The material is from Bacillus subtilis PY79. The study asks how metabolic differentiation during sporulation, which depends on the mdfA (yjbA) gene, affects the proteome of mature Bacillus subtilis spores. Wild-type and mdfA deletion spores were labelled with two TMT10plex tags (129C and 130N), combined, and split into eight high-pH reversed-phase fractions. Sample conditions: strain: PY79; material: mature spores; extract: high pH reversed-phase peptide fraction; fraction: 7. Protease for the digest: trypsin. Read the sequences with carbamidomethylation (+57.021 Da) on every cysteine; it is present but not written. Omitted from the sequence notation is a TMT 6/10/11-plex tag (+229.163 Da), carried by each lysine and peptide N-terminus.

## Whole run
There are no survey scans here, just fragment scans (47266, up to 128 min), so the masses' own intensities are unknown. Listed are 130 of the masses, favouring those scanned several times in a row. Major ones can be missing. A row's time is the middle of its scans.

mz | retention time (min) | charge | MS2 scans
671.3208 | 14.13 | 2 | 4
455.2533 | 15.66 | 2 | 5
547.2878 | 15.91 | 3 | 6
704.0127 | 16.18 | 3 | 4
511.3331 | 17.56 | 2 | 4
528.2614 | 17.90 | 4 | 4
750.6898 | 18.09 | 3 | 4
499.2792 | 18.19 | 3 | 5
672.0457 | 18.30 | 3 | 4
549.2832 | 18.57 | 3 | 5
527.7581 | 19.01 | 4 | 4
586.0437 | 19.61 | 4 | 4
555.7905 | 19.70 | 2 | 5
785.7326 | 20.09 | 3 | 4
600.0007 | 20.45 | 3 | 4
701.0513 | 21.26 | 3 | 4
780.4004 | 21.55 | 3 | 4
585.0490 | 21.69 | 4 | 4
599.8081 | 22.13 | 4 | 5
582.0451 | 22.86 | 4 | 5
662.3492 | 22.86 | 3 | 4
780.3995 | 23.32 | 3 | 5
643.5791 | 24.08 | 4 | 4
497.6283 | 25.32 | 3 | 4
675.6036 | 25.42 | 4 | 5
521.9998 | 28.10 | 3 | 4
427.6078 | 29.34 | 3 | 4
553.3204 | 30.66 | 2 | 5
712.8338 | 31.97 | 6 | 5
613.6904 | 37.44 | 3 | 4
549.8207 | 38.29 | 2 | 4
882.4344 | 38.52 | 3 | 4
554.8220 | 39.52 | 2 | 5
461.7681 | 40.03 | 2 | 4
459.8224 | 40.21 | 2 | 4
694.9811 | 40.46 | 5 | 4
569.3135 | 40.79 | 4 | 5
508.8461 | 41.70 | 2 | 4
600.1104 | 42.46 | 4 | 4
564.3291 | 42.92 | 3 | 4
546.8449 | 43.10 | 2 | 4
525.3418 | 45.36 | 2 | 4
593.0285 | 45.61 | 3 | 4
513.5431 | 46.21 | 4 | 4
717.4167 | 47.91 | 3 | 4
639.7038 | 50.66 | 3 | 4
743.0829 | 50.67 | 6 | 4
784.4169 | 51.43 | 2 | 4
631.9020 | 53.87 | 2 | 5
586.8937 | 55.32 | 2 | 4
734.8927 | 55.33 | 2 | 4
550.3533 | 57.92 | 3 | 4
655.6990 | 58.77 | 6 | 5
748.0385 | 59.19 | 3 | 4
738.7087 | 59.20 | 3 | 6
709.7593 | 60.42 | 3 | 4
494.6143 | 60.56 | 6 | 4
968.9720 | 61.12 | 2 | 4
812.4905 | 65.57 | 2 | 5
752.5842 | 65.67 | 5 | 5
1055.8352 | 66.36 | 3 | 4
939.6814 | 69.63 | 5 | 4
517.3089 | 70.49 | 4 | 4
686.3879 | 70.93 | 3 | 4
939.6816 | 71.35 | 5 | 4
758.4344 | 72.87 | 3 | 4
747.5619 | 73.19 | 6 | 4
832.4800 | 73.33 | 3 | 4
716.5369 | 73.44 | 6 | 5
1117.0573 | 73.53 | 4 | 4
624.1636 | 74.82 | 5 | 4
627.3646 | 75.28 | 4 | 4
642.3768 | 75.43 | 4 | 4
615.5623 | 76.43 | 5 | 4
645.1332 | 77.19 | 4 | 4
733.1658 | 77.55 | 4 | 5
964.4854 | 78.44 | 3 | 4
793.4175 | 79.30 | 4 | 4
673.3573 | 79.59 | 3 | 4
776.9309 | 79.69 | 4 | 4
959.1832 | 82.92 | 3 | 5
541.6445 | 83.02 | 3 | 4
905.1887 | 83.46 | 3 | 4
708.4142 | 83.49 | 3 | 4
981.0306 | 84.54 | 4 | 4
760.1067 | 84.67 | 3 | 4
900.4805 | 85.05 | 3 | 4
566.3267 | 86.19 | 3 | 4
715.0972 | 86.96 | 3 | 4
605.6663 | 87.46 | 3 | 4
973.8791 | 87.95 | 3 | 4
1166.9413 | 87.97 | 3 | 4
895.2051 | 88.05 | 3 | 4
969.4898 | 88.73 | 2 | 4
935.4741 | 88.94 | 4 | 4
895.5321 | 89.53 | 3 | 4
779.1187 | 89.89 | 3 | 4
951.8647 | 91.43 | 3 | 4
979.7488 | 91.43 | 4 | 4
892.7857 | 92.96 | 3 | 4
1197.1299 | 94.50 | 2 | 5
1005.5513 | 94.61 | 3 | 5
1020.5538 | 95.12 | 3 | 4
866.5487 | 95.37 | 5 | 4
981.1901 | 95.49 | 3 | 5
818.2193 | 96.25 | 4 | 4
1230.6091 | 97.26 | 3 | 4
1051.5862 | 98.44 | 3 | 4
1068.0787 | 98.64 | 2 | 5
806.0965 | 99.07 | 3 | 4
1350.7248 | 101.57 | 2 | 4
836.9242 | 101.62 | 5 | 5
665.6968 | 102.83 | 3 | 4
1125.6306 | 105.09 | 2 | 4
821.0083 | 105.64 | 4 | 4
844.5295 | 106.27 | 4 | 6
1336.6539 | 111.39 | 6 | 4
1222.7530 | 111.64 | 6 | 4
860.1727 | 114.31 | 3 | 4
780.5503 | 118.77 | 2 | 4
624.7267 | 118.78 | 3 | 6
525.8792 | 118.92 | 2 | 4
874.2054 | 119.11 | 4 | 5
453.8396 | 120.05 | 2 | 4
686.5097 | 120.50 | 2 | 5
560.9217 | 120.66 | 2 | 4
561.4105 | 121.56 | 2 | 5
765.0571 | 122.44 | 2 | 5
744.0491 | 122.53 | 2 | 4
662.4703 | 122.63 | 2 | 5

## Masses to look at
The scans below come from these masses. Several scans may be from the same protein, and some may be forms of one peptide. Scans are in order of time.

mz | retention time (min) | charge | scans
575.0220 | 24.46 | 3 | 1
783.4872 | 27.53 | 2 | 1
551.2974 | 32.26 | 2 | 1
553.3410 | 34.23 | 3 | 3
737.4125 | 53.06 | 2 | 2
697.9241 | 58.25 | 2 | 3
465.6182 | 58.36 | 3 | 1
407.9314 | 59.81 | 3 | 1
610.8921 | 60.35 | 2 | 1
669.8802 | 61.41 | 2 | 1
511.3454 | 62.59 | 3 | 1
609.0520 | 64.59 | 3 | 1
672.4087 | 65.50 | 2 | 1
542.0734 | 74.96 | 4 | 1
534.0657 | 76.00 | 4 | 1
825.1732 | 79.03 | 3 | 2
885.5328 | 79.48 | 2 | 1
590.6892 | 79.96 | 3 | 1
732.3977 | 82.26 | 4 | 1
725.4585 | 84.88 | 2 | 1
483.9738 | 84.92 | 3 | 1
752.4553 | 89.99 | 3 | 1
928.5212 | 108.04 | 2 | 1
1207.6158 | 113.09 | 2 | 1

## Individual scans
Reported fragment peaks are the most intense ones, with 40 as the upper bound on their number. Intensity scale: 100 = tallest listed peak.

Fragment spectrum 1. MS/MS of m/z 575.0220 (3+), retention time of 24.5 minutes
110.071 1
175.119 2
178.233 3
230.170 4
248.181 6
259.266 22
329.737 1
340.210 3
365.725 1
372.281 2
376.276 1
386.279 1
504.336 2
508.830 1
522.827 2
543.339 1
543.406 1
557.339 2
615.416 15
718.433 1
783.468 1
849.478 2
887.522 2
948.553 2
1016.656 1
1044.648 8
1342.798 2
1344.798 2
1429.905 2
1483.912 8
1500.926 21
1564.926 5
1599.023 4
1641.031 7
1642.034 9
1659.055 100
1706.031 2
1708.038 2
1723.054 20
What it could be: none found

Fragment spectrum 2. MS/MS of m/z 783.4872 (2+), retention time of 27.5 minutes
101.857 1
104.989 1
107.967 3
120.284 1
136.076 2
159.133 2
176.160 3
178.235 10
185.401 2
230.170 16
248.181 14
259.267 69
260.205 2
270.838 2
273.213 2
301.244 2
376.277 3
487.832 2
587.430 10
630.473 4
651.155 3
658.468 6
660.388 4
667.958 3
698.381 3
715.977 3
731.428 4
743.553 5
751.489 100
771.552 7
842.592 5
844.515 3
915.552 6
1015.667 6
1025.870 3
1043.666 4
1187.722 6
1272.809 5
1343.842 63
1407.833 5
What it could be:
1. KAIASNM(+15.99)K	0.90
What each peak is:
101.857 1 none
104.989 1 none
107.967 3 none
120.284 1 none
136.076 2 none
159.133 2 none
176.160 3 none
178.235 10 none
185.401 2 none
230.170 16 tag ion
248.181 14 none
259.267 69 none
260.205 2 none
270.838 2 none
273.213 2 none
301.244 2 none
376.277 3 y1
487.832 2 none
587.430 10 b1
630.473 4 a2
651.155 3 none
658.468 6 b2
660.388 4 y4-CH4SO
667.958 3 none
698.381 3 none
715.977 3 none
731.428 4 y5-CH4SO
743.553 5 a3
751.489 100 p-CH4SO(2+)
771.552 7 b3
842.592 5 b4
844.515 3 y6-CH4SO
915.552 6 y7-CH4SO
1015.667 6 a6
1025.870 3 none
1043.666 4 b6
1187.722 6 none
1272.809 5 none
1343.842 63 none
1407.833 5 none

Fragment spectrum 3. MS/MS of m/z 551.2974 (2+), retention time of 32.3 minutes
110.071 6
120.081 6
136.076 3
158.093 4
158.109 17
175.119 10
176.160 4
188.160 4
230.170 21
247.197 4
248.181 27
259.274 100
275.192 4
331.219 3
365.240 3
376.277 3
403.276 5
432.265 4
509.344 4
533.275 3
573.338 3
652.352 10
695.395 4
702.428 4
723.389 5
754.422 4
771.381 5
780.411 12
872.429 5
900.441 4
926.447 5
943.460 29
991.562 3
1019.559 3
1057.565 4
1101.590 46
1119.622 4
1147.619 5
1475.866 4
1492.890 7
What it could be:
1. TTYGAGFR	0.99
What each peak is:
110.071 6 none
120.081 6 imm(F)
136.076 3 imm(Y)
158.093 4 y1-NH3
158.109 17 none
175.119 10 y1
176.160 4 none
188.160 4 none
230.170 21 tag ion
247.197 4 none
248.181 27 none
259.274 100 none
275.192 4 none
331.219 3 b1
365.240 3 none
376.277 3 none
403.276 5 none
432.265 4 b2
509.344 4 none
533.275 3 none
573.338 3 none
652.352 10 b4
695.395 4 a5
702.428 4 none
723.389 5 b5
754.422 4 none
771.381 5 y7
780.411 12 b6
872.429 5 none
900.441 4 none
926.447 5 none
943.460 29 none
991.562 3 none
1019.559 3 none
1057.565 4 none
1101.590 46 p
1119.622 4 none
1147.619 5 none
1475.866 4 none
1492.890 7 none

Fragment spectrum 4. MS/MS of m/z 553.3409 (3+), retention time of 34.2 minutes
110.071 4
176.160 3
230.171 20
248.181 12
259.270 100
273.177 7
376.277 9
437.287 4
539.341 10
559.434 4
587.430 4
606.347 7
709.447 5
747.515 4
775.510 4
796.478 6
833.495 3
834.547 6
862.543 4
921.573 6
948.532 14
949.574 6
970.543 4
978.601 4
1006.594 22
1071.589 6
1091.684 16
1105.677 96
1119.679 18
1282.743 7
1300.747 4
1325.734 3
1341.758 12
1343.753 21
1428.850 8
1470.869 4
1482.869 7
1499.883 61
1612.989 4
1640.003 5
What it could be:
1. KTSSSGLYK	0.99
What each peak is:
110.071 4 none
176.160 3 none
230.171 20 tag ion
248.181 12 none
259.270 100 none
273.177 7 none
376.277 9 y1
437.287 4 none
539.341 10 y2
559.434 4 a1
587.430 4 b1
606.347 7 none
709.447 5 y4
747.515 4 a3
775.510 4 b3
796.478 6 y5
833.495 3 none
834.547 6 a4
862.543 4 b4
921.573 6 a5
948.532 14 none
949.574 6 b5
970.543 4 y7
978.601 4 a6
1006.594 22 b6
1071.589 6 y8
1091.684 16 a7
1105.677 96 none
1119.679 18 b7
1282.743 7 b8
1300.747 4 none
1325.734 3 none
1341.758 12 none
1343.753 21 none
1428.850 8 none
1470.869 4 none
1482.869 7 none
1499.883 61 none
1612.989 4 none
1640.003 5 none

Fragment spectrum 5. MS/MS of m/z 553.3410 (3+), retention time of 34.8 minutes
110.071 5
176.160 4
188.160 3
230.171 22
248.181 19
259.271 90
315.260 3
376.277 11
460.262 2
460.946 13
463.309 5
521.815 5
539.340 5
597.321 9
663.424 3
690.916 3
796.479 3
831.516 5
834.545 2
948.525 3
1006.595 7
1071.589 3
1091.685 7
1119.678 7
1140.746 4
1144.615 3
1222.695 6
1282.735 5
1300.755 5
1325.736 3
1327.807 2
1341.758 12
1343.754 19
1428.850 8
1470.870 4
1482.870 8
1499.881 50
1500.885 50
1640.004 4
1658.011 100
The same precursor as scan 4. The peaks in common include that scan's b6, b7, b8, y1, y2, y5 and y8.
What it could be:
1. KTSSSGLYK	0.90
What each peak is:
110.071 5 none
176.160 4 none
188.160 3 none
230.171 22 tag ion
248.181 19 none
259.271 90 none
315.260 3 none
376.277 11 y1
460.262 2 none
460.946 13 none
463.309 5 none
521.815 5 none
539.340 5 y2
597.321 9 none
663.424 3 none
690.916 3 none
796.479 3 y5
831.516 5 none
834.545 2 none
948.525 3 none
1006.595 7 b6
1071.589 3 y8
1091.685 7 a7
1119.678 7 b7
1140.746 4 none
1144.615 3 none
1222.695 6 none
1282.735 5 b8
1300.755 5 none
1325.736 3 none
1327.807 2 none
1341.758 12 none
1343.754 19 none
1428.850 8 none
1470.870 4 none
1482.870 8 none
1499.881 50 none
1500.885 50 none
1640.004 4 none
1658.011 100 p

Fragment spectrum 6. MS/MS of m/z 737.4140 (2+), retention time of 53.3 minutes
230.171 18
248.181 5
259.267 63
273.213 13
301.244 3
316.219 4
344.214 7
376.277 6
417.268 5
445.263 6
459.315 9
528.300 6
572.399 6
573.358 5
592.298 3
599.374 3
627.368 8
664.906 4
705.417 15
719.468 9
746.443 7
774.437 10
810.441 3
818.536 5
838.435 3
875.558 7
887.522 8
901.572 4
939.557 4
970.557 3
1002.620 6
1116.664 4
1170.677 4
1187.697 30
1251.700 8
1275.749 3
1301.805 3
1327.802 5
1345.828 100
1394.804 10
What it could be:
1. NTM(+15.99)VFLM(+15.99)K	0.90
What each peak is:
230.171 18 tag ion
248.181 5 none
259.267 63 none
273.213 13 none
301.244 3 none
316.219 4 a1
344.214 7 b1
376.277 6 y1
417.268 5 a2
445.263 6 b2
459.315 9 y2-CH4SO
528.300 6 b3-CH4SO
572.399 6 y3-CH4SO
573.358 5 none
592.298 3 b3
599.374 3 none
627.368 8 b4-CH4SO
664.906 4 none
705.417 15 p-CH4SO(2+)
719.468 9 y4-CH4SO
746.443 7 none
774.437 10 b5-CH4SO
810.441 3 a5
818.536 5 y5-CH4SO
838.435 3 b5
875.558 7 none
887.522 8 b6-CH4SO
901.572 4 none
939.557 4 none
970.557 3 none
1002.620 6 none
1116.664 4 none
1170.677 4 none
1187.697 30 none
1251.700 8 none
1275.749 3 none
1301.805 3 none
1327.802 5 none
1345.828 100 none
1394.804 10 none

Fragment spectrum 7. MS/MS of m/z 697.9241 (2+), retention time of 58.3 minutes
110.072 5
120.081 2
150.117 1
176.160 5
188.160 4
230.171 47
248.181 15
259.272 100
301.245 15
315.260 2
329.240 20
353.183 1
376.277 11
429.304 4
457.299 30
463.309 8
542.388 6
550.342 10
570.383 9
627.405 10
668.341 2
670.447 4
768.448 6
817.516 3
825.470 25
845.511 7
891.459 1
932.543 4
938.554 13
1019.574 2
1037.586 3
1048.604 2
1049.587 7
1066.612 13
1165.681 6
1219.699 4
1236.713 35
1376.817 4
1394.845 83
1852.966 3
What it could be:
1. VQIGAFSSK	0.99
What each peak is:
110.072 5 none
120.081 2 imm(F)
150.117 1 none
176.160 5 none
188.160 4 none
230.171 47 tag ion
248.181 15 none
259.272 100 none
301.245 15 a1
315.260 2 none
329.240 20 b1
353.183 1 none
376.277 11 y1
429.304 4 a2
457.299 30 b2
463.309 8 y2
542.388 6 a3
550.342 10 y3
570.383 9 b3
627.405 10 b4
668.341 2 none
670.447 4 none
768.448 6 y5
817.516 3 a6
825.470 25 y6
845.511 7 b6
891.459 1 none
932.543 4 b7
938.554 13 y7
1019.574 2 b8
1037.586 3 none
1048.604 2 y8-H2O
1049.587 7 y8-NH3
1066.612 13 y8
1165.681 6 none
1219.699 4 none
1236.713 35 none
1376.817 4 none
1394.845 83 p
1852.966 3 none

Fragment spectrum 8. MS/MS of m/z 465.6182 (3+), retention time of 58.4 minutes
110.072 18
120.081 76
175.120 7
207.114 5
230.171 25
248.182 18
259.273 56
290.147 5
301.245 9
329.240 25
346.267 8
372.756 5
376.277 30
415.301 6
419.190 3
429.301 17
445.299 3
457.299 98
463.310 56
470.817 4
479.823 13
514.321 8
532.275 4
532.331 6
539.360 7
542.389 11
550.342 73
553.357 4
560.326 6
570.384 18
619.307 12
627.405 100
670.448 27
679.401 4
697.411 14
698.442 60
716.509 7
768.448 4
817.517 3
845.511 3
Same neutral mass as scan 7, in a different charge state and at about the same time. Shared peaks include that scan's b2, b3, b4, b6, y1, y2, y3 and y5.
What it could be:
1. VQIGAFSSK	0.99
What each peak is:
110.072 18 none
120.081 76 imm(F)
175.120 7 none
207.114 5 none
230.171 25 tag ion
248.182 18 none
259.273 56 none
290.147 5 none
301.245 9 a1
329.240 25 b1
346.267 8 none
372.756 5 none
376.277 30 y1
415.301 6 none
419.190 3 none
429.301 17 a2
445.299 3 y2-H2O
457.299 98 b2
463.310 56 y2
470.817 4 none
479.823 13 none
514.321 8 none
532.275 4 none
532.331 6 y3-H2O
539.360 7 none
542.389 11 a3
550.342 73 y3
553.357 4 b3-NH3
560.326 6 none
570.384 18 b3
619.307 12 none
627.405 100 b4
670.448 27 a5
679.401 4 y4-H2O
697.411 14 y4
698.442 60 b5
716.509 7 none
768.448 4 y5
817.517 3 a6
845.511 3 b6

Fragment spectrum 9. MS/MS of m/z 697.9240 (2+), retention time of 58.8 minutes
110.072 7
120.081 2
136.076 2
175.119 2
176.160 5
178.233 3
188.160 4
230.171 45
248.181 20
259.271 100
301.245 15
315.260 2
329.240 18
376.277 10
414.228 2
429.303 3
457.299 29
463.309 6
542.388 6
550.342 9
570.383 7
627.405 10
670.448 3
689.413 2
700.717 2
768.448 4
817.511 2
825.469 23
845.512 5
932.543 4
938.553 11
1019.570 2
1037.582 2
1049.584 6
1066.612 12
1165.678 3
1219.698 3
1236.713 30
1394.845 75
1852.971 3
Same precursor as scan 7. Recurring here: that scan's b8, y1, y2, y3, y5, y6, y7 and y8.
What it could be:
1. VQIGAFSSK	0.99
What each peak is:
110.072 7 none
120.081 2 imm(F)
136.076 2 none
175.119 2 none
176.160 5 none
178.233 3 none
188.160 4 none
230.171 45 tag ion
248.181 20 none
259.271 100 none
301.245 15 a1
315.260 2 none
329.240 18 b1
376.277 10 y1
414.228 2 none
429.303 3 a2
457.299 29 b2
463.309 6 y2
542.388 6 a3
550.342 9 y3
570.383 7 b3
627.405 10 b4
670.448 3 none
689.413 2 p-NH3(2+)
700.717 2 none
768.448 4 y5
817.511 2 a6
825.469 23 y6
845.512 5 b6
932.543 4 b7
938.553 11 y7
1019.570 2 b8
1037.582 2 none
1049.584 6 y8-NH3
1066.612 12 y8
1165.678 3 none
1219.698 3 none
1236.713 30 none
1394.845 75 p
1852.971 3 none

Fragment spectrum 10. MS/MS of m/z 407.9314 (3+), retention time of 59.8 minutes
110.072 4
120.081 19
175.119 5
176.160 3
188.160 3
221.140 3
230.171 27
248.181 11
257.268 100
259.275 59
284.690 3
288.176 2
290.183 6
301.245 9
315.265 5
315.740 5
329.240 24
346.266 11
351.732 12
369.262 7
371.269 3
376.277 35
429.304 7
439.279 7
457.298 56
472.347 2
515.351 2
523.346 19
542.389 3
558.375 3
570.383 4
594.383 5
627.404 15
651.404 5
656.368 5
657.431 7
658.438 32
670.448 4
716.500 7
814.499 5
What it could be:
1. VQIGAFK with an M+1 precursor	0.99
What each peak is:
110.072 4 none
120.081 19 imm(F)
175.119 5 none
176.160 3 none
188.160 3 none
221.140 3 none
230.171 27 tag ion
248.181 11 none
257.268 100 none
259.275 59 none
284.690 3 none
288.176 2 none
290.183 6 none
301.245 9 a1
315.265 5 none
315.740 5 none
329.240 24 b1
346.266 11 none
351.732 12 none
369.262 7 none
371.269 3 none
376.277 35 y1
429.304 7 a2
439.279 7 none
457.298 56 b2
472.347 2 none
515.351 2 none
523.346 19 y2
542.389 3 a3
558.375 3 none
570.383 4 b3
594.383 5 y3
627.404 15 b4
651.404 5 y4
656.368 5 none
657.431 7 none
658.438 32 none
670.448 4 none
716.500 7 none
814.499 5 none

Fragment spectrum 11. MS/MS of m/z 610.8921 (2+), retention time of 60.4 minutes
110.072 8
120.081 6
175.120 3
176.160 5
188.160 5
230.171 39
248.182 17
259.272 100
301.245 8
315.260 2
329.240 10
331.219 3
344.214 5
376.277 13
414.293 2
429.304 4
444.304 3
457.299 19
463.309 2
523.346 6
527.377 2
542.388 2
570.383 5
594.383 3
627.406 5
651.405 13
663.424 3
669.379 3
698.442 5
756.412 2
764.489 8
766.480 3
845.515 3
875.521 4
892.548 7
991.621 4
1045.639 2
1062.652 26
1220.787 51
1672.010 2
What it could be:
1. VQIGAFK	0.99
What each peak is:
110.072 8 none
120.081 6 imm(F)
175.120 3 none
176.160 5 none
188.160 5 none
230.171 39 tag ion
248.182 17 none
259.272 100 none
301.245 8 a1
315.260 2 none
329.240 10 b1
331.219 3 none
344.214 5 none
376.277 13 y1
414.293 2 none
429.304 4 a2
444.304 3 none
457.299 19 b2
463.309 2 none
523.346 6 y2
527.377 2 none
542.388 2 a3
570.383 5 b3
594.383 3 y3
627.406 5 b4
651.405 13 y4
663.424 3 none
669.379 3 none
698.442 5 b5
756.412 2 none
764.489 8 y5
766.480 3 none
845.515 3 b6
875.521 4 y6-NH3
892.548 7 y6
991.621 4 none
1045.639 2 none
1062.652 26 none
1220.787 51 p
1672.010 2 none

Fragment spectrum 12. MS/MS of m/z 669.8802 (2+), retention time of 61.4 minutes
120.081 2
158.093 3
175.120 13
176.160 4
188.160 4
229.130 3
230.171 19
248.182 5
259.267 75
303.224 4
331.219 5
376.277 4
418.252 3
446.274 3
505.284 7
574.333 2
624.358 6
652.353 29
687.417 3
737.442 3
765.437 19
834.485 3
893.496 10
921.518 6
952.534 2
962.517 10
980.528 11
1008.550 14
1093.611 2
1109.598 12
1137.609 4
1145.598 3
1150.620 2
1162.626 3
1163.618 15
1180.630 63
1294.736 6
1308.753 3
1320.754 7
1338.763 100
What it could be:
1. TSSFIQSLAR	0.99
What each peak is:
120.081 2 imm(F)
158.093 3 y1-NH3
175.120 13 y1
176.160 4 none
188.160 4 none
229.130 3 y2-NH3
230.171 19 tag ion
248.182 5 none
259.267 75 none
303.224 4 a1
331.219 5 b1
376.277 4 none
418.252 3 b2
446.274 3 y4
505.284 7 b3
574.333 2 y5
624.358 6 a4
652.353 29 b4
687.417 3 y6
737.442 3 a5
765.437 19 b5
834.485 3 y7
893.496 10 b6
921.518 6 y8
952.534 2 a7
962.517 10 b7-H2O
980.528 11 b7
1008.550 14 y9
1093.611 2 b8
1109.598 12 none
1137.609 4 none
1145.598 3 none
1150.620 2 none
1162.626 3 none
1163.618 15 none
1180.630 63 none
1294.736 6 none
1308.753 3 none
1320.754 7 none
1338.763 100 p

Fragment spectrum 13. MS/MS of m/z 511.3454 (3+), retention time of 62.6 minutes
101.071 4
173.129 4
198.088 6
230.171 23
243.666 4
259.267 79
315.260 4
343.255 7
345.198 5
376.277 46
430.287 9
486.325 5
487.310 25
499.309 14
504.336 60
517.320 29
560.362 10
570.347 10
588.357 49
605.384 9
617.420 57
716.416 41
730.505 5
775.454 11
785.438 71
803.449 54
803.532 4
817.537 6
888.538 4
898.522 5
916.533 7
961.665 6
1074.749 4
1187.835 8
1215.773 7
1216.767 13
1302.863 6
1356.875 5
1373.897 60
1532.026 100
What it could be:
1. SLIQKQK	0.20
2. DLLGGLKK with an M+1 precursor	0.15
3. DLLNKLK with an M+1 precursor	0.10
What each peak is (top candidate):
101.071 4 imm(Q)
173.129 4 none
198.088 6 none
230.171 23 tag ion
243.666 4 none
259.267 79 none
315.260 4 none
343.255 7 none
345.198 5 none
376.277 46 y1
430.287 9 b2
486.325 5 y2-H2O
487.310 25 y2-NH3
499.309 14 none
504.336 60 y2
517.320 29 none
560.362 10 none
570.347 10 none
588.357 49 none
605.384 9 none
617.420 57 none
716.416 41 none
730.505 5 none
775.454 11 none
785.438 71 none
803.449 54 none
803.532 4 none
817.537 6 none
888.538 4 none
898.522 5 none
916.533 7 none
961.665 6 none
1074.749 4 none
1187.835 8 none
1215.773 7 none
1216.767 13 none
1302.863 6 none
1356.875 5 none
1373.897 60 none
1532.026 100 none

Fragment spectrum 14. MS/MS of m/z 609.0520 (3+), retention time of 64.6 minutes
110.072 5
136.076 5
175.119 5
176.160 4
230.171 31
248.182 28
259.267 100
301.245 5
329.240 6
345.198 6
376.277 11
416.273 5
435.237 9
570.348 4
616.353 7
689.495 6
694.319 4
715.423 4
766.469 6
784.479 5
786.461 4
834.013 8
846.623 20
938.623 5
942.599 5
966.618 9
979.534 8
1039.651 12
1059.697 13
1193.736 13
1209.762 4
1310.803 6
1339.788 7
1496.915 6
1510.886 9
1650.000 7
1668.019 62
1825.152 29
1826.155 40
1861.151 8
What it could be:
1. VSVTFTDIKK	0.90
What each peak is:
110.072 5 none
136.076 5 none
175.119 5 none
176.160 4 none
230.171 31 tag ion
248.182 28 none
259.267 100 none
301.245 5 a1
329.240 6 b1
345.198 6 none
376.277 11 y1
416.273 5 b2
435.237 9 none
570.348 4 none
616.353 7 none
689.495 6 none
694.319 4 none
715.423 4 none
766.469 6 none
784.479 5 none
786.461 4 none
834.013 8 none
846.623 20 y3
938.623 5 none
942.599 5 none
966.618 9 none
979.534 8 b7
1039.651 12 none
1059.697 13 none
1193.736 13 none
1209.762 4 y6
1310.803 6 y7
1339.788 7 none
1496.915 6 y9
1510.886 9 none
1650.000 7 none
1668.019 62 none
1825.152 29 p
1826.155 40 p M+1
1861.151 8 none

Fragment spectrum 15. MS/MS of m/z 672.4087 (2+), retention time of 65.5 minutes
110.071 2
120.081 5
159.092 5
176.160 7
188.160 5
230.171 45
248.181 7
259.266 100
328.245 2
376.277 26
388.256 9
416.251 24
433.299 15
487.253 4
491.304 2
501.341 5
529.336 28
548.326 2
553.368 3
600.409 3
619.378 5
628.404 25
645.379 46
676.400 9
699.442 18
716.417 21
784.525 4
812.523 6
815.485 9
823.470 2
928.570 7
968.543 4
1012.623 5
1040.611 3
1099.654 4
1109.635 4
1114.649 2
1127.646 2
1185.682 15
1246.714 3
What it could be:
1. WLVAPGDK	0.99
What each peak is:
110.071 2 none
120.081 5 none
159.092 5 imm(W)
176.160 7 none
188.160 5 none
230.171 45 tag ion
248.181 7 none
259.266 100 none
328.245 2 none
376.277 26 y1
388.256 9 a1
416.251 24 b1
433.299 15 none
487.253 4 none
491.304 2 y2
501.341 5 a2
529.336 28 b2
548.326 2 y3
553.368 3 none
600.409 3 a3
619.378 5 none
628.404 25 b3
645.379 46 y4
676.400 9 none
699.442 18 b4
716.417 21 y5
784.525 4 none
812.523 6 none
815.485 9 y6
823.470 2 none
928.570 7 y7
968.543 4 b7
1012.623 5 none
1040.611 3 none
1099.654 4 none
1109.635 4 none
1114.649 2 none
1127.646 2 none
1185.682 15 none
1246.714 3 none
Probable second peptide in the scan: RLAIEM(+15.99)GSSFGWGK (3+, m/z 671.71): y2 = 433.299 | y3 = 619.378 | y4 = 676.400 | b5 = 812.523 | y5 = 823.470

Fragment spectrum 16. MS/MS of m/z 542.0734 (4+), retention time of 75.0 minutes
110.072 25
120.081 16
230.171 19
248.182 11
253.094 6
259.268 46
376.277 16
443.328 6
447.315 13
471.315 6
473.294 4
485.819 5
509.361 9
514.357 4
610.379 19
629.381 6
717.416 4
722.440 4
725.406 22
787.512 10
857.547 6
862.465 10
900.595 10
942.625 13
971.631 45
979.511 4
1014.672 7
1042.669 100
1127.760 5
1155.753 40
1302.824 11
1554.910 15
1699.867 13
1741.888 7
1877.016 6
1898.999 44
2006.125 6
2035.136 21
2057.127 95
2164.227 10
What it could be:
1. KAEIAAIFHDYAK with an M+1 precursor	0.99
What each peak is:
110.072 25 imm(H)
120.081 16 imm(F)
230.171 19 tag ion
248.182 11 none
253.094 6 internal HD
259.268 46 none
376.277 16 y1
443.328 6 none
447.315 13 y2
471.315 6 none
473.294 4 none
485.819 5 none
509.361 9 none
514.357 4 none
610.379 19 y3
629.381 6 none
717.416 4 none
722.440 4 none
725.406 22 y4
787.512 10 b3
857.547 6 none
862.465 10 y5
900.595 10 b4
942.625 13 none
971.631 45 b5
979.511 4 none
1014.672 7 a6
1042.669 100 b6
1127.760 5 a7
1155.753 40 b7
1302.824 11 b8
1554.910 15 b10
1699.867 13 none
1741.888 7 none
1877.016 6 none
1898.999 44 none
2006.125 6 none
2035.136 21 none
2057.127 95 none
2164.227 10 none

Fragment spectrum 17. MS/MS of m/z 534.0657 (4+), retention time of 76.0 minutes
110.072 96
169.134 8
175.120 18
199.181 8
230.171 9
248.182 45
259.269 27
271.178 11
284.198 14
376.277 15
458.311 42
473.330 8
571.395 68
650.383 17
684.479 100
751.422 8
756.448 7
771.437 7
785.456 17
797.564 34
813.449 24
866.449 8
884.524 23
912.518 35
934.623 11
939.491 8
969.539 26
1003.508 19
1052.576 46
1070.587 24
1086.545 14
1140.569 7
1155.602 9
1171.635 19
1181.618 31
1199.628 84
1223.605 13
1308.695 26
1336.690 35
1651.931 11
What it could be: no reliable match

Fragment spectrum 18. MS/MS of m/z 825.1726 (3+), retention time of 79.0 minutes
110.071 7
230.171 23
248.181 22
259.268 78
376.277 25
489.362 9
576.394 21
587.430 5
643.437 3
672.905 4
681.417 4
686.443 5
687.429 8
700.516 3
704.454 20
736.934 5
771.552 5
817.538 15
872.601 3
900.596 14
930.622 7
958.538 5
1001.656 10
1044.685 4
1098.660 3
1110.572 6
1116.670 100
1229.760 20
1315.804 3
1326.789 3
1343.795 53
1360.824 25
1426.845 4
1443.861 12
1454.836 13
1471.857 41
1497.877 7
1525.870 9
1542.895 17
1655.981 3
What it could be:
1. KLAETDLNQALIQSIK with an M+1 precursor	0.99
What each peak is:
110.071 7 none
230.171 23 tag ion
248.181 22 none
259.268 78 none
376.277 25 y1
489.362 9 y2
576.394 21 y3
587.430 5 b1
643.437 3 none
672.905 4 none
681.417 4 none
686.443 5 y4-H2O
687.429 8 y4-NH3
700.516 3 b2
704.454 20 y4
736.934 5 none
771.552 5 b3
817.538 15 y5
872.601 3 a4
900.596 14 b4
930.622 7 y6
958.538 5 none
1001.656 10 none
1044.685 4 none
1098.660 3 b6-H2O
1110.572 6 none
1116.670 100 b6
1229.760 20 b7
1315.804 3 a8
1326.789 3 none
1343.795 53 b8
1360.824 25 none
1426.845 4 none
1443.861 12 a9
1454.836 13 b9-NH3
1471.857 41 b9
1497.877 7 none
1525.870 9 b10-NH3
1542.895 17 b10
1655.981 3 b11

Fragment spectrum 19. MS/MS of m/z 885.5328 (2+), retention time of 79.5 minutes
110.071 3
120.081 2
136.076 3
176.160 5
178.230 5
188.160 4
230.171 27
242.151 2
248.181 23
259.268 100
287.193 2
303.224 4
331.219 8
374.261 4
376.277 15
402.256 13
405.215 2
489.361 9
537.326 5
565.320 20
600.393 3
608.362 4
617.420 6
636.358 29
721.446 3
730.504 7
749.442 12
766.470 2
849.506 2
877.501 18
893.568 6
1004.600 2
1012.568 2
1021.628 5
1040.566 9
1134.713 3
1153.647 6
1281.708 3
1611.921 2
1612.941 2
What it could be:
1. TAYAIQYLQLK	0.99
What each peak is:
110.071 3 none
120.081 2 none
136.076 3 imm(Y)
176.160 5 none
178.230 5 none
188.160 4 none
230.171 27 tag ion
242.151 2 internal IQ
248.181 23 none
259.268 100 none
287.193 2 none
303.224 4 a1
331.219 8 b1
374.261 4 a2
376.277 15 y1
402.256 13 b2
405.215 2 internal IQY
489.361 9 y2
537.326 5 a3
565.320 20 b3
600.393 3 y3-NH3
608.362 4 a4
617.420 6 y3
636.358 29 b4
721.446 3 a5
730.504 7 y4
749.442 12 b5
766.470 2 none
849.506 2 a6
877.501 18 b6
893.568 6 y5
1004.600 2 y6-NH3
1012.568 2 a7
1021.628 5 y6
1040.566 9 b7
1134.713 3 y7
1153.647 6 b8
1281.708 3 b9
1611.921 2 none
1612.941 2 none

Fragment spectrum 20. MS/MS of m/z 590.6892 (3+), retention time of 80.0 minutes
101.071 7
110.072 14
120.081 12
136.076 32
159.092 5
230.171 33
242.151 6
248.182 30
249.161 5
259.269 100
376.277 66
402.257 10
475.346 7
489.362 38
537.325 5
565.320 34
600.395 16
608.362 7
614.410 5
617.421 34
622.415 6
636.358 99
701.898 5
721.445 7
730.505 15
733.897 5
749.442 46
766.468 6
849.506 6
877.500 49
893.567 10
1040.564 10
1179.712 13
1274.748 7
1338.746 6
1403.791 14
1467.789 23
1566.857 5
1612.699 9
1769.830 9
Same neutral mass as scan 19, in a different charge state and at about the same time. The peaks in common include that scan's b5, b6, b7, y1, y2, y3, y4 and y5.
What it could be:
1. TAYAIQYLQLK	0.99
What each peak is:
101.071 7 imm(Q)
110.072 14 none
120.081 12 none
136.076 32 imm(Y)
159.092 5 none
230.171 33 tag ion
242.151 6 internal IQ
248.182 30 none
249.161 5 none
259.269 100 none
376.277 66 y1
402.257 10 b2
475.346 7 none
489.362 38 y2
537.325 5 a3
565.320 34 b3
600.395 16 y3-NH3
608.362 7 a4
614.410 5 none
617.421 34 y3
622.415 6 none
636.358 99 b4
701.898 5 none
721.445 7 a5
730.505 15 y4
733.897 5 none
749.442 46 b5
766.468 6 none
849.506 6 a6
877.500 49 b6
893.567 10 y5
1040.564 10 b7
1179.712 13 none
1274.748 7 none
1338.746 6 none
1403.791 14 none
1467.789 23 none
1566.857 5 none
1612.699 9 none
1769.830 9 none

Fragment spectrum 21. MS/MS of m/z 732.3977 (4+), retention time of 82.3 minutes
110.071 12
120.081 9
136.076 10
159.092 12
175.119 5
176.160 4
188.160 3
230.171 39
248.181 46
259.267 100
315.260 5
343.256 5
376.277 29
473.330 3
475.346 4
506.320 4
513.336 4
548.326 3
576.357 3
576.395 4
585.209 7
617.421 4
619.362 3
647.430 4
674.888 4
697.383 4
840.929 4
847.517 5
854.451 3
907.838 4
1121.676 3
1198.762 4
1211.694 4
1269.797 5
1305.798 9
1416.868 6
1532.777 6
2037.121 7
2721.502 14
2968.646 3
What it could be:
1. AVAQALKEFPQMNSM(+15.99)WAGDK with an M+1 precursor	0.45
2. AVAQALKEFPQM(+15.99)NSMWAGDK with an M+1 precursor	0.30
3. AVAQALKEFPQMNSMW(+15.99)AGDK with an M+1 precursor	0.05
What each peak is (top candidate):
110.071 12 none
120.081 9 imm(F)
136.076 10 none
159.092 12 imm(W)
175.119 5 none
176.160 4 none
188.160 3 none
230.171 39 tag ion
248.181 46 none
259.267 100 none
315.260 5 none
343.256 5 none
376.277 29 y1
473.330 3 none
475.346 4 none
506.320 4 none
513.336 4 none
548.326 3 y3
576.357 3 none
576.395 4 none
585.209 7 none
617.421 4 none
619.362 3 y4
647.430 4 none
674.888 4 none
697.383 4 none
840.929 4 none
847.517 5 none
854.451 3 none
907.838 4 none
1121.676 3 none
1198.762 4 none
1211.694 4 none
1269.797 5 b8
1305.798 9 none
1416.868 6 b9
1532.777 6 none
2037.121 7 none
2721.502 14 none
2968.646 3 none

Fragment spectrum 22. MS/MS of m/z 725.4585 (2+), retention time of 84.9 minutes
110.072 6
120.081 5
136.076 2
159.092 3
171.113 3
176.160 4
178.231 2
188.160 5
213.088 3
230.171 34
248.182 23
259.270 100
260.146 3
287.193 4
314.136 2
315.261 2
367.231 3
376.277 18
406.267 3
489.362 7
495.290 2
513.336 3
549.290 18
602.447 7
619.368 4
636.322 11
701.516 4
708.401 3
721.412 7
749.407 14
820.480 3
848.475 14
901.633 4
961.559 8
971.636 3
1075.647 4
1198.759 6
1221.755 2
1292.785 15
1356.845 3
What it could be:
1. GFDSIVLLK	0.99
What each peak is:
110.072 6 none
120.081 5 imm(F)
136.076 2 none
159.092 3 none
171.113 3 none
176.160 4 none
178.231 2 none
188.160 5 none
213.088 3 none
230.171 34 tag ion
248.182 23 none
259.270 100 none
260.146 3 none
287.193 4 b1
314.136 2 none
315.261 2 none
367.231 3 none
376.277 18 y1
406.267 3 a2
489.362 7 y2
495.290 2 none
513.336 3 none
549.290 18 b3
602.447 7 y3
619.368 4 none
636.322 11 b4
701.516 4 y4
708.401 3 none
721.412 7 a5
749.407 14 b5
820.480 3 a6
848.475 14 b6
901.633 4 y6
961.559 8 b7
971.636 3 none
1075.647 4 none
1198.759 6 none
1221.755 2 none
1292.785 15 none
1356.845 3 none

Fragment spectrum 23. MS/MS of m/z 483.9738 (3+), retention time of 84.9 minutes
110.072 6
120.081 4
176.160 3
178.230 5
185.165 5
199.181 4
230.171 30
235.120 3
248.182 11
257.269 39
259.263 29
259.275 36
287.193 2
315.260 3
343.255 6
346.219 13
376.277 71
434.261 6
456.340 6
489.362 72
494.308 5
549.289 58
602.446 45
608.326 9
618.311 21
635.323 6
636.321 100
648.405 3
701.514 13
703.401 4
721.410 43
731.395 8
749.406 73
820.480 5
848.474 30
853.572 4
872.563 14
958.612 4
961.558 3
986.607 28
The same neutral mass as scan 22, at another charge and at about the same time. The peaks in common include scan 22's b4, b5, b6, b7, y1, y2, y3 and y4.
What it could be:
1. GFDSIVLLK	0.99
What each peak is:
110.072 6 none
120.081 4 imm(F)
176.160 3 none
178.230 5 none
185.165 5 none
199.181 4 none
230.171 30 tag ion
235.120 3 none
248.182 11 none
257.269 39 none
259.263 29 none
259.275 36 none
287.193 2 b1
315.260 3 none
343.255 6 none
346.219 13 none
376.277 71 y1
434.261 6 b2
456.340 6 none
489.362 72 y2
494.308 5 none
549.289 58 b3
602.446 45 y3
608.326 9 a4
618.311 21 b4-H2O
635.323 6 none
636.321 100 b4
648.405 3 none
701.514 13 y4
703.401 4 none
721.410 43 a5
731.395 8 b5-H2O
749.406 73 b5
820.480 5 a6
848.474 30 b6
853.572 4 none
872.563 14 none
958.612 4 none
961.558 3 b7
986.607 28 none

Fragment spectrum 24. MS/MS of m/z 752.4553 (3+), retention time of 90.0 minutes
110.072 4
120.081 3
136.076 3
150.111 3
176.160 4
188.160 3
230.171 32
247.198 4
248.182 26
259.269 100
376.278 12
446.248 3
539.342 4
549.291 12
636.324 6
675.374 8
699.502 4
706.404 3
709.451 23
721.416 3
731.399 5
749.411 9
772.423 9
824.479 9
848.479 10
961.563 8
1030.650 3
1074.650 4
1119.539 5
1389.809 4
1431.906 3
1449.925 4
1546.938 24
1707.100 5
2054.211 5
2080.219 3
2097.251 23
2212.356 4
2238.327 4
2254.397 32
Relative to scan 22, the neutral mass is about 805.44 Da heavier. The peaks in common include scan 22's b3, b4, b5, b6, b7 and y1. Shifted by that mass: that scan's y6 to 1707.100 (y11 here).
What it could be:
1. GFDSIVLLKDGLYK	0.99
What each peak is:
110.072 4 none
120.081 3 imm(F)
136.076 3 imm(Y)
150.111 3 none
176.160 4 none
188.160 3 none
230.171 32 tag ion
247.198 4 none
248.182 26 none
259.269 100 none
376.278 12 y1
446.248 3 none
539.342 4 y2
549.291 12 b3
636.324 6 b4
675.374 8 none
699.502 4 none
706.404 3 none
709.451 23 y4
721.416 3 a5
731.399 5 b5-H2O
749.411 9 b5
772.423 9 none
824.479 9 y5
848.479 10 b6
961.563 8 b7
1030.650 3 none
1074.650 4 b8
1119.539 5 none
1389.809 4 none
1431.906 3 b9
1449.925 4 none
1546.938 24 b10
1707.100 5 y11
2054.211 5 none
2080.219 3 none
2097.251 23 none
2212.356 4 none
2238.327 4 none
2254.397 32 none

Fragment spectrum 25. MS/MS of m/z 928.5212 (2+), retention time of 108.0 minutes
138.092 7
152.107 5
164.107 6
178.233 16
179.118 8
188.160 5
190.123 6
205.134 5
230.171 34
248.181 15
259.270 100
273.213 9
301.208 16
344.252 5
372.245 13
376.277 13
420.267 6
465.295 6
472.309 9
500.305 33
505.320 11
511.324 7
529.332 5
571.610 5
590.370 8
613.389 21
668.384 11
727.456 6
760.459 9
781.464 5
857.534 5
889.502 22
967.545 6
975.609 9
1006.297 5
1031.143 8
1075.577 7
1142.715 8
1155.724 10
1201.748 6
What it could be:
1. AAQIFEWLYEK	0.99
What each peak is:
138.092 7 none
152.107 5 none
164.107 6 none
178.233 16 none
179.118 8 none
188.160 5 none
190.123 6 none
205.134 5 none
230.171 34 tag ion
248.181 15 none
259.270 100 none
273.213 9 a1
301.208 16 b1
344.252 5 a2
372.245 13 b2
376.277 13 y1
420.267 6 none
465.295 6 none
472.309 9 a3
500.305 33 b3
505.320 11 y2
511.324 7 none
529.332 5 none
571.610 5 none
590.370 8 none
613.389 21 b4
668.384 11 y3
727.456 6 none
760.459 9 b5
781.464 5 y4
857.534 5 none
889.502 22 b6
967.545 6 y5
975.609 9 none
1006.297 5 none
1031.143 8 none
1075.577 7 b7
1142.715 8 none
1155.724 10 none
1201.748 6 none

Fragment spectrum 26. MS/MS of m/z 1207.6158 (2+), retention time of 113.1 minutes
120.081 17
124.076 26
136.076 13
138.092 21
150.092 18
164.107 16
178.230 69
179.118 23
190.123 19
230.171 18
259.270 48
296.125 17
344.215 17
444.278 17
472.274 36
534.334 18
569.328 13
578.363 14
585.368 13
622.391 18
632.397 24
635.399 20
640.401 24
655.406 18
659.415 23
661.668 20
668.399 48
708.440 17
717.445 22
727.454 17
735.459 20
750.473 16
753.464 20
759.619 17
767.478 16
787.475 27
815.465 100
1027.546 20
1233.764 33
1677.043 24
What it could be:
1. NQPVFPDTFLTYNWLVSGS	0.90
What each peak is:
120.081 17 imm(F)
124.076 26 none
136.076 13 imm(Y)
138.092 21 none
150.092 18 none
164.107 16 none
178.230 69 none
179.118 23 none
190.123 19 none
230.171 18 tag ion
259.270 48 none
296.125 17 none
344.215 17 b1
444.278 17 a2
472.274 36 b2
534.334 18 none
569.328 13 b3
578.363 14 none
585.368 13 none
622.391 18 none
632.397 24 none
635.399 20 none
640.401 24 a4
655.406 18 none
659.415 23 none
661.668 20 none
668.399 48 b4
708.440 17 none
717.445 22 none
727.454 17 none
735.459 20 none
750.473 16 none
753.464 20 none
759.619 17 none
767.478 16 none
787.475 27 a5
815.465 100 b5
1027.546 20 b7
1233.764 33 none
1677.043 24 none

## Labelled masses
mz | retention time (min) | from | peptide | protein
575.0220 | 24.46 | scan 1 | unknown | -
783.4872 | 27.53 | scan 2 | KAIASNM(+15.99)K | bfmBB
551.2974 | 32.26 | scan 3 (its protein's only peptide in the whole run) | TTYGAGFR | acoB (rests on one peptide)
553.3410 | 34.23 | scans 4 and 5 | KTSSSGLYK | cwlC
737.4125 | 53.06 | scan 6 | NTM(+15.99)VFLM(+15.99)K | yqeK
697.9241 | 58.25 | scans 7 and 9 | VQIGAFSSK | cwlC
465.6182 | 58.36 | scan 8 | VQIGAFSSK | cwlC
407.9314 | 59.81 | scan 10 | VQIGAFK with an M+1 precursor | cwlC
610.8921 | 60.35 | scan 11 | VQIGAFK | cwlC
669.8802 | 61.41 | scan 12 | TSSFIQSLAR | cwlC
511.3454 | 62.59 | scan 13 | SLIQKQK (only a guess) | -
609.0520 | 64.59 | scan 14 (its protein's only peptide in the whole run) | VSVTFTDIKK | yfjD (rests on one peptide)
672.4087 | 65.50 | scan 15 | WLVAPGDK | bfmBB
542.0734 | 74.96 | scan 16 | KAEIAAIFHDYAK with an M+1 precursor | yqeK
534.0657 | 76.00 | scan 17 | unknown | -
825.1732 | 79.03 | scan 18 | KLAETDLNQALIQSIK with an M+1 precursor | yqeK
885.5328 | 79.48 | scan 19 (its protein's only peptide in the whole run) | TAYAIQYLQLK | nudF (rests on one peptide)
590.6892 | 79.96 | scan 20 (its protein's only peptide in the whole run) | TAYAIQYLQLK | nudF (rests on one peptide)
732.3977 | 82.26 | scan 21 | AVAQALKEFPQMNSM(+15.99)WAGDK with an M+1 precursor (site uncertain) | bfmBB
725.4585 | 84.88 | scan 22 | GFDSIVLLK | cwlC
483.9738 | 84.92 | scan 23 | GFDSIVLLK | cwlC
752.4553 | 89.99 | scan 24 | GFDSIVLLKDGLYK | cwlC
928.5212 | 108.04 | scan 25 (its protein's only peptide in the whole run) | AAQIFEWLYEK | rlmN (rests on one peptide)
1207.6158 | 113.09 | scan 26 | NQPVFPDTFLTYNWLVSGS | yqeK

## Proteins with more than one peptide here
- Scans 2, 15 and 21: 3 peptides of Lipoamide acyltransferase component of branched-chain alpha-keto acid dehydrogenase complex (bfmBB, P37942). These scans cover residues 23-30, 204-211 and 259-278 of its 424 residues.
- Scans 4, 5, 7, 8, 9, 10, 11, 12, 22, 23 and 24: 6 peptides of Sporulation-specific N-acetylmuramoyl-L-alanine amidase (cwlC, Q06320). These scans cover residues 156-165, 179-194 and 210-232 of its 255 residues.
- Scans 6, 16, 18 and 26: 4 peptides of Bis(5'-nucleosyl)-tetraphosphatase, symmetrical (yqeK, P54456). These scans cover residues 42-54, 143-166 and 168-186 of its 186 residues.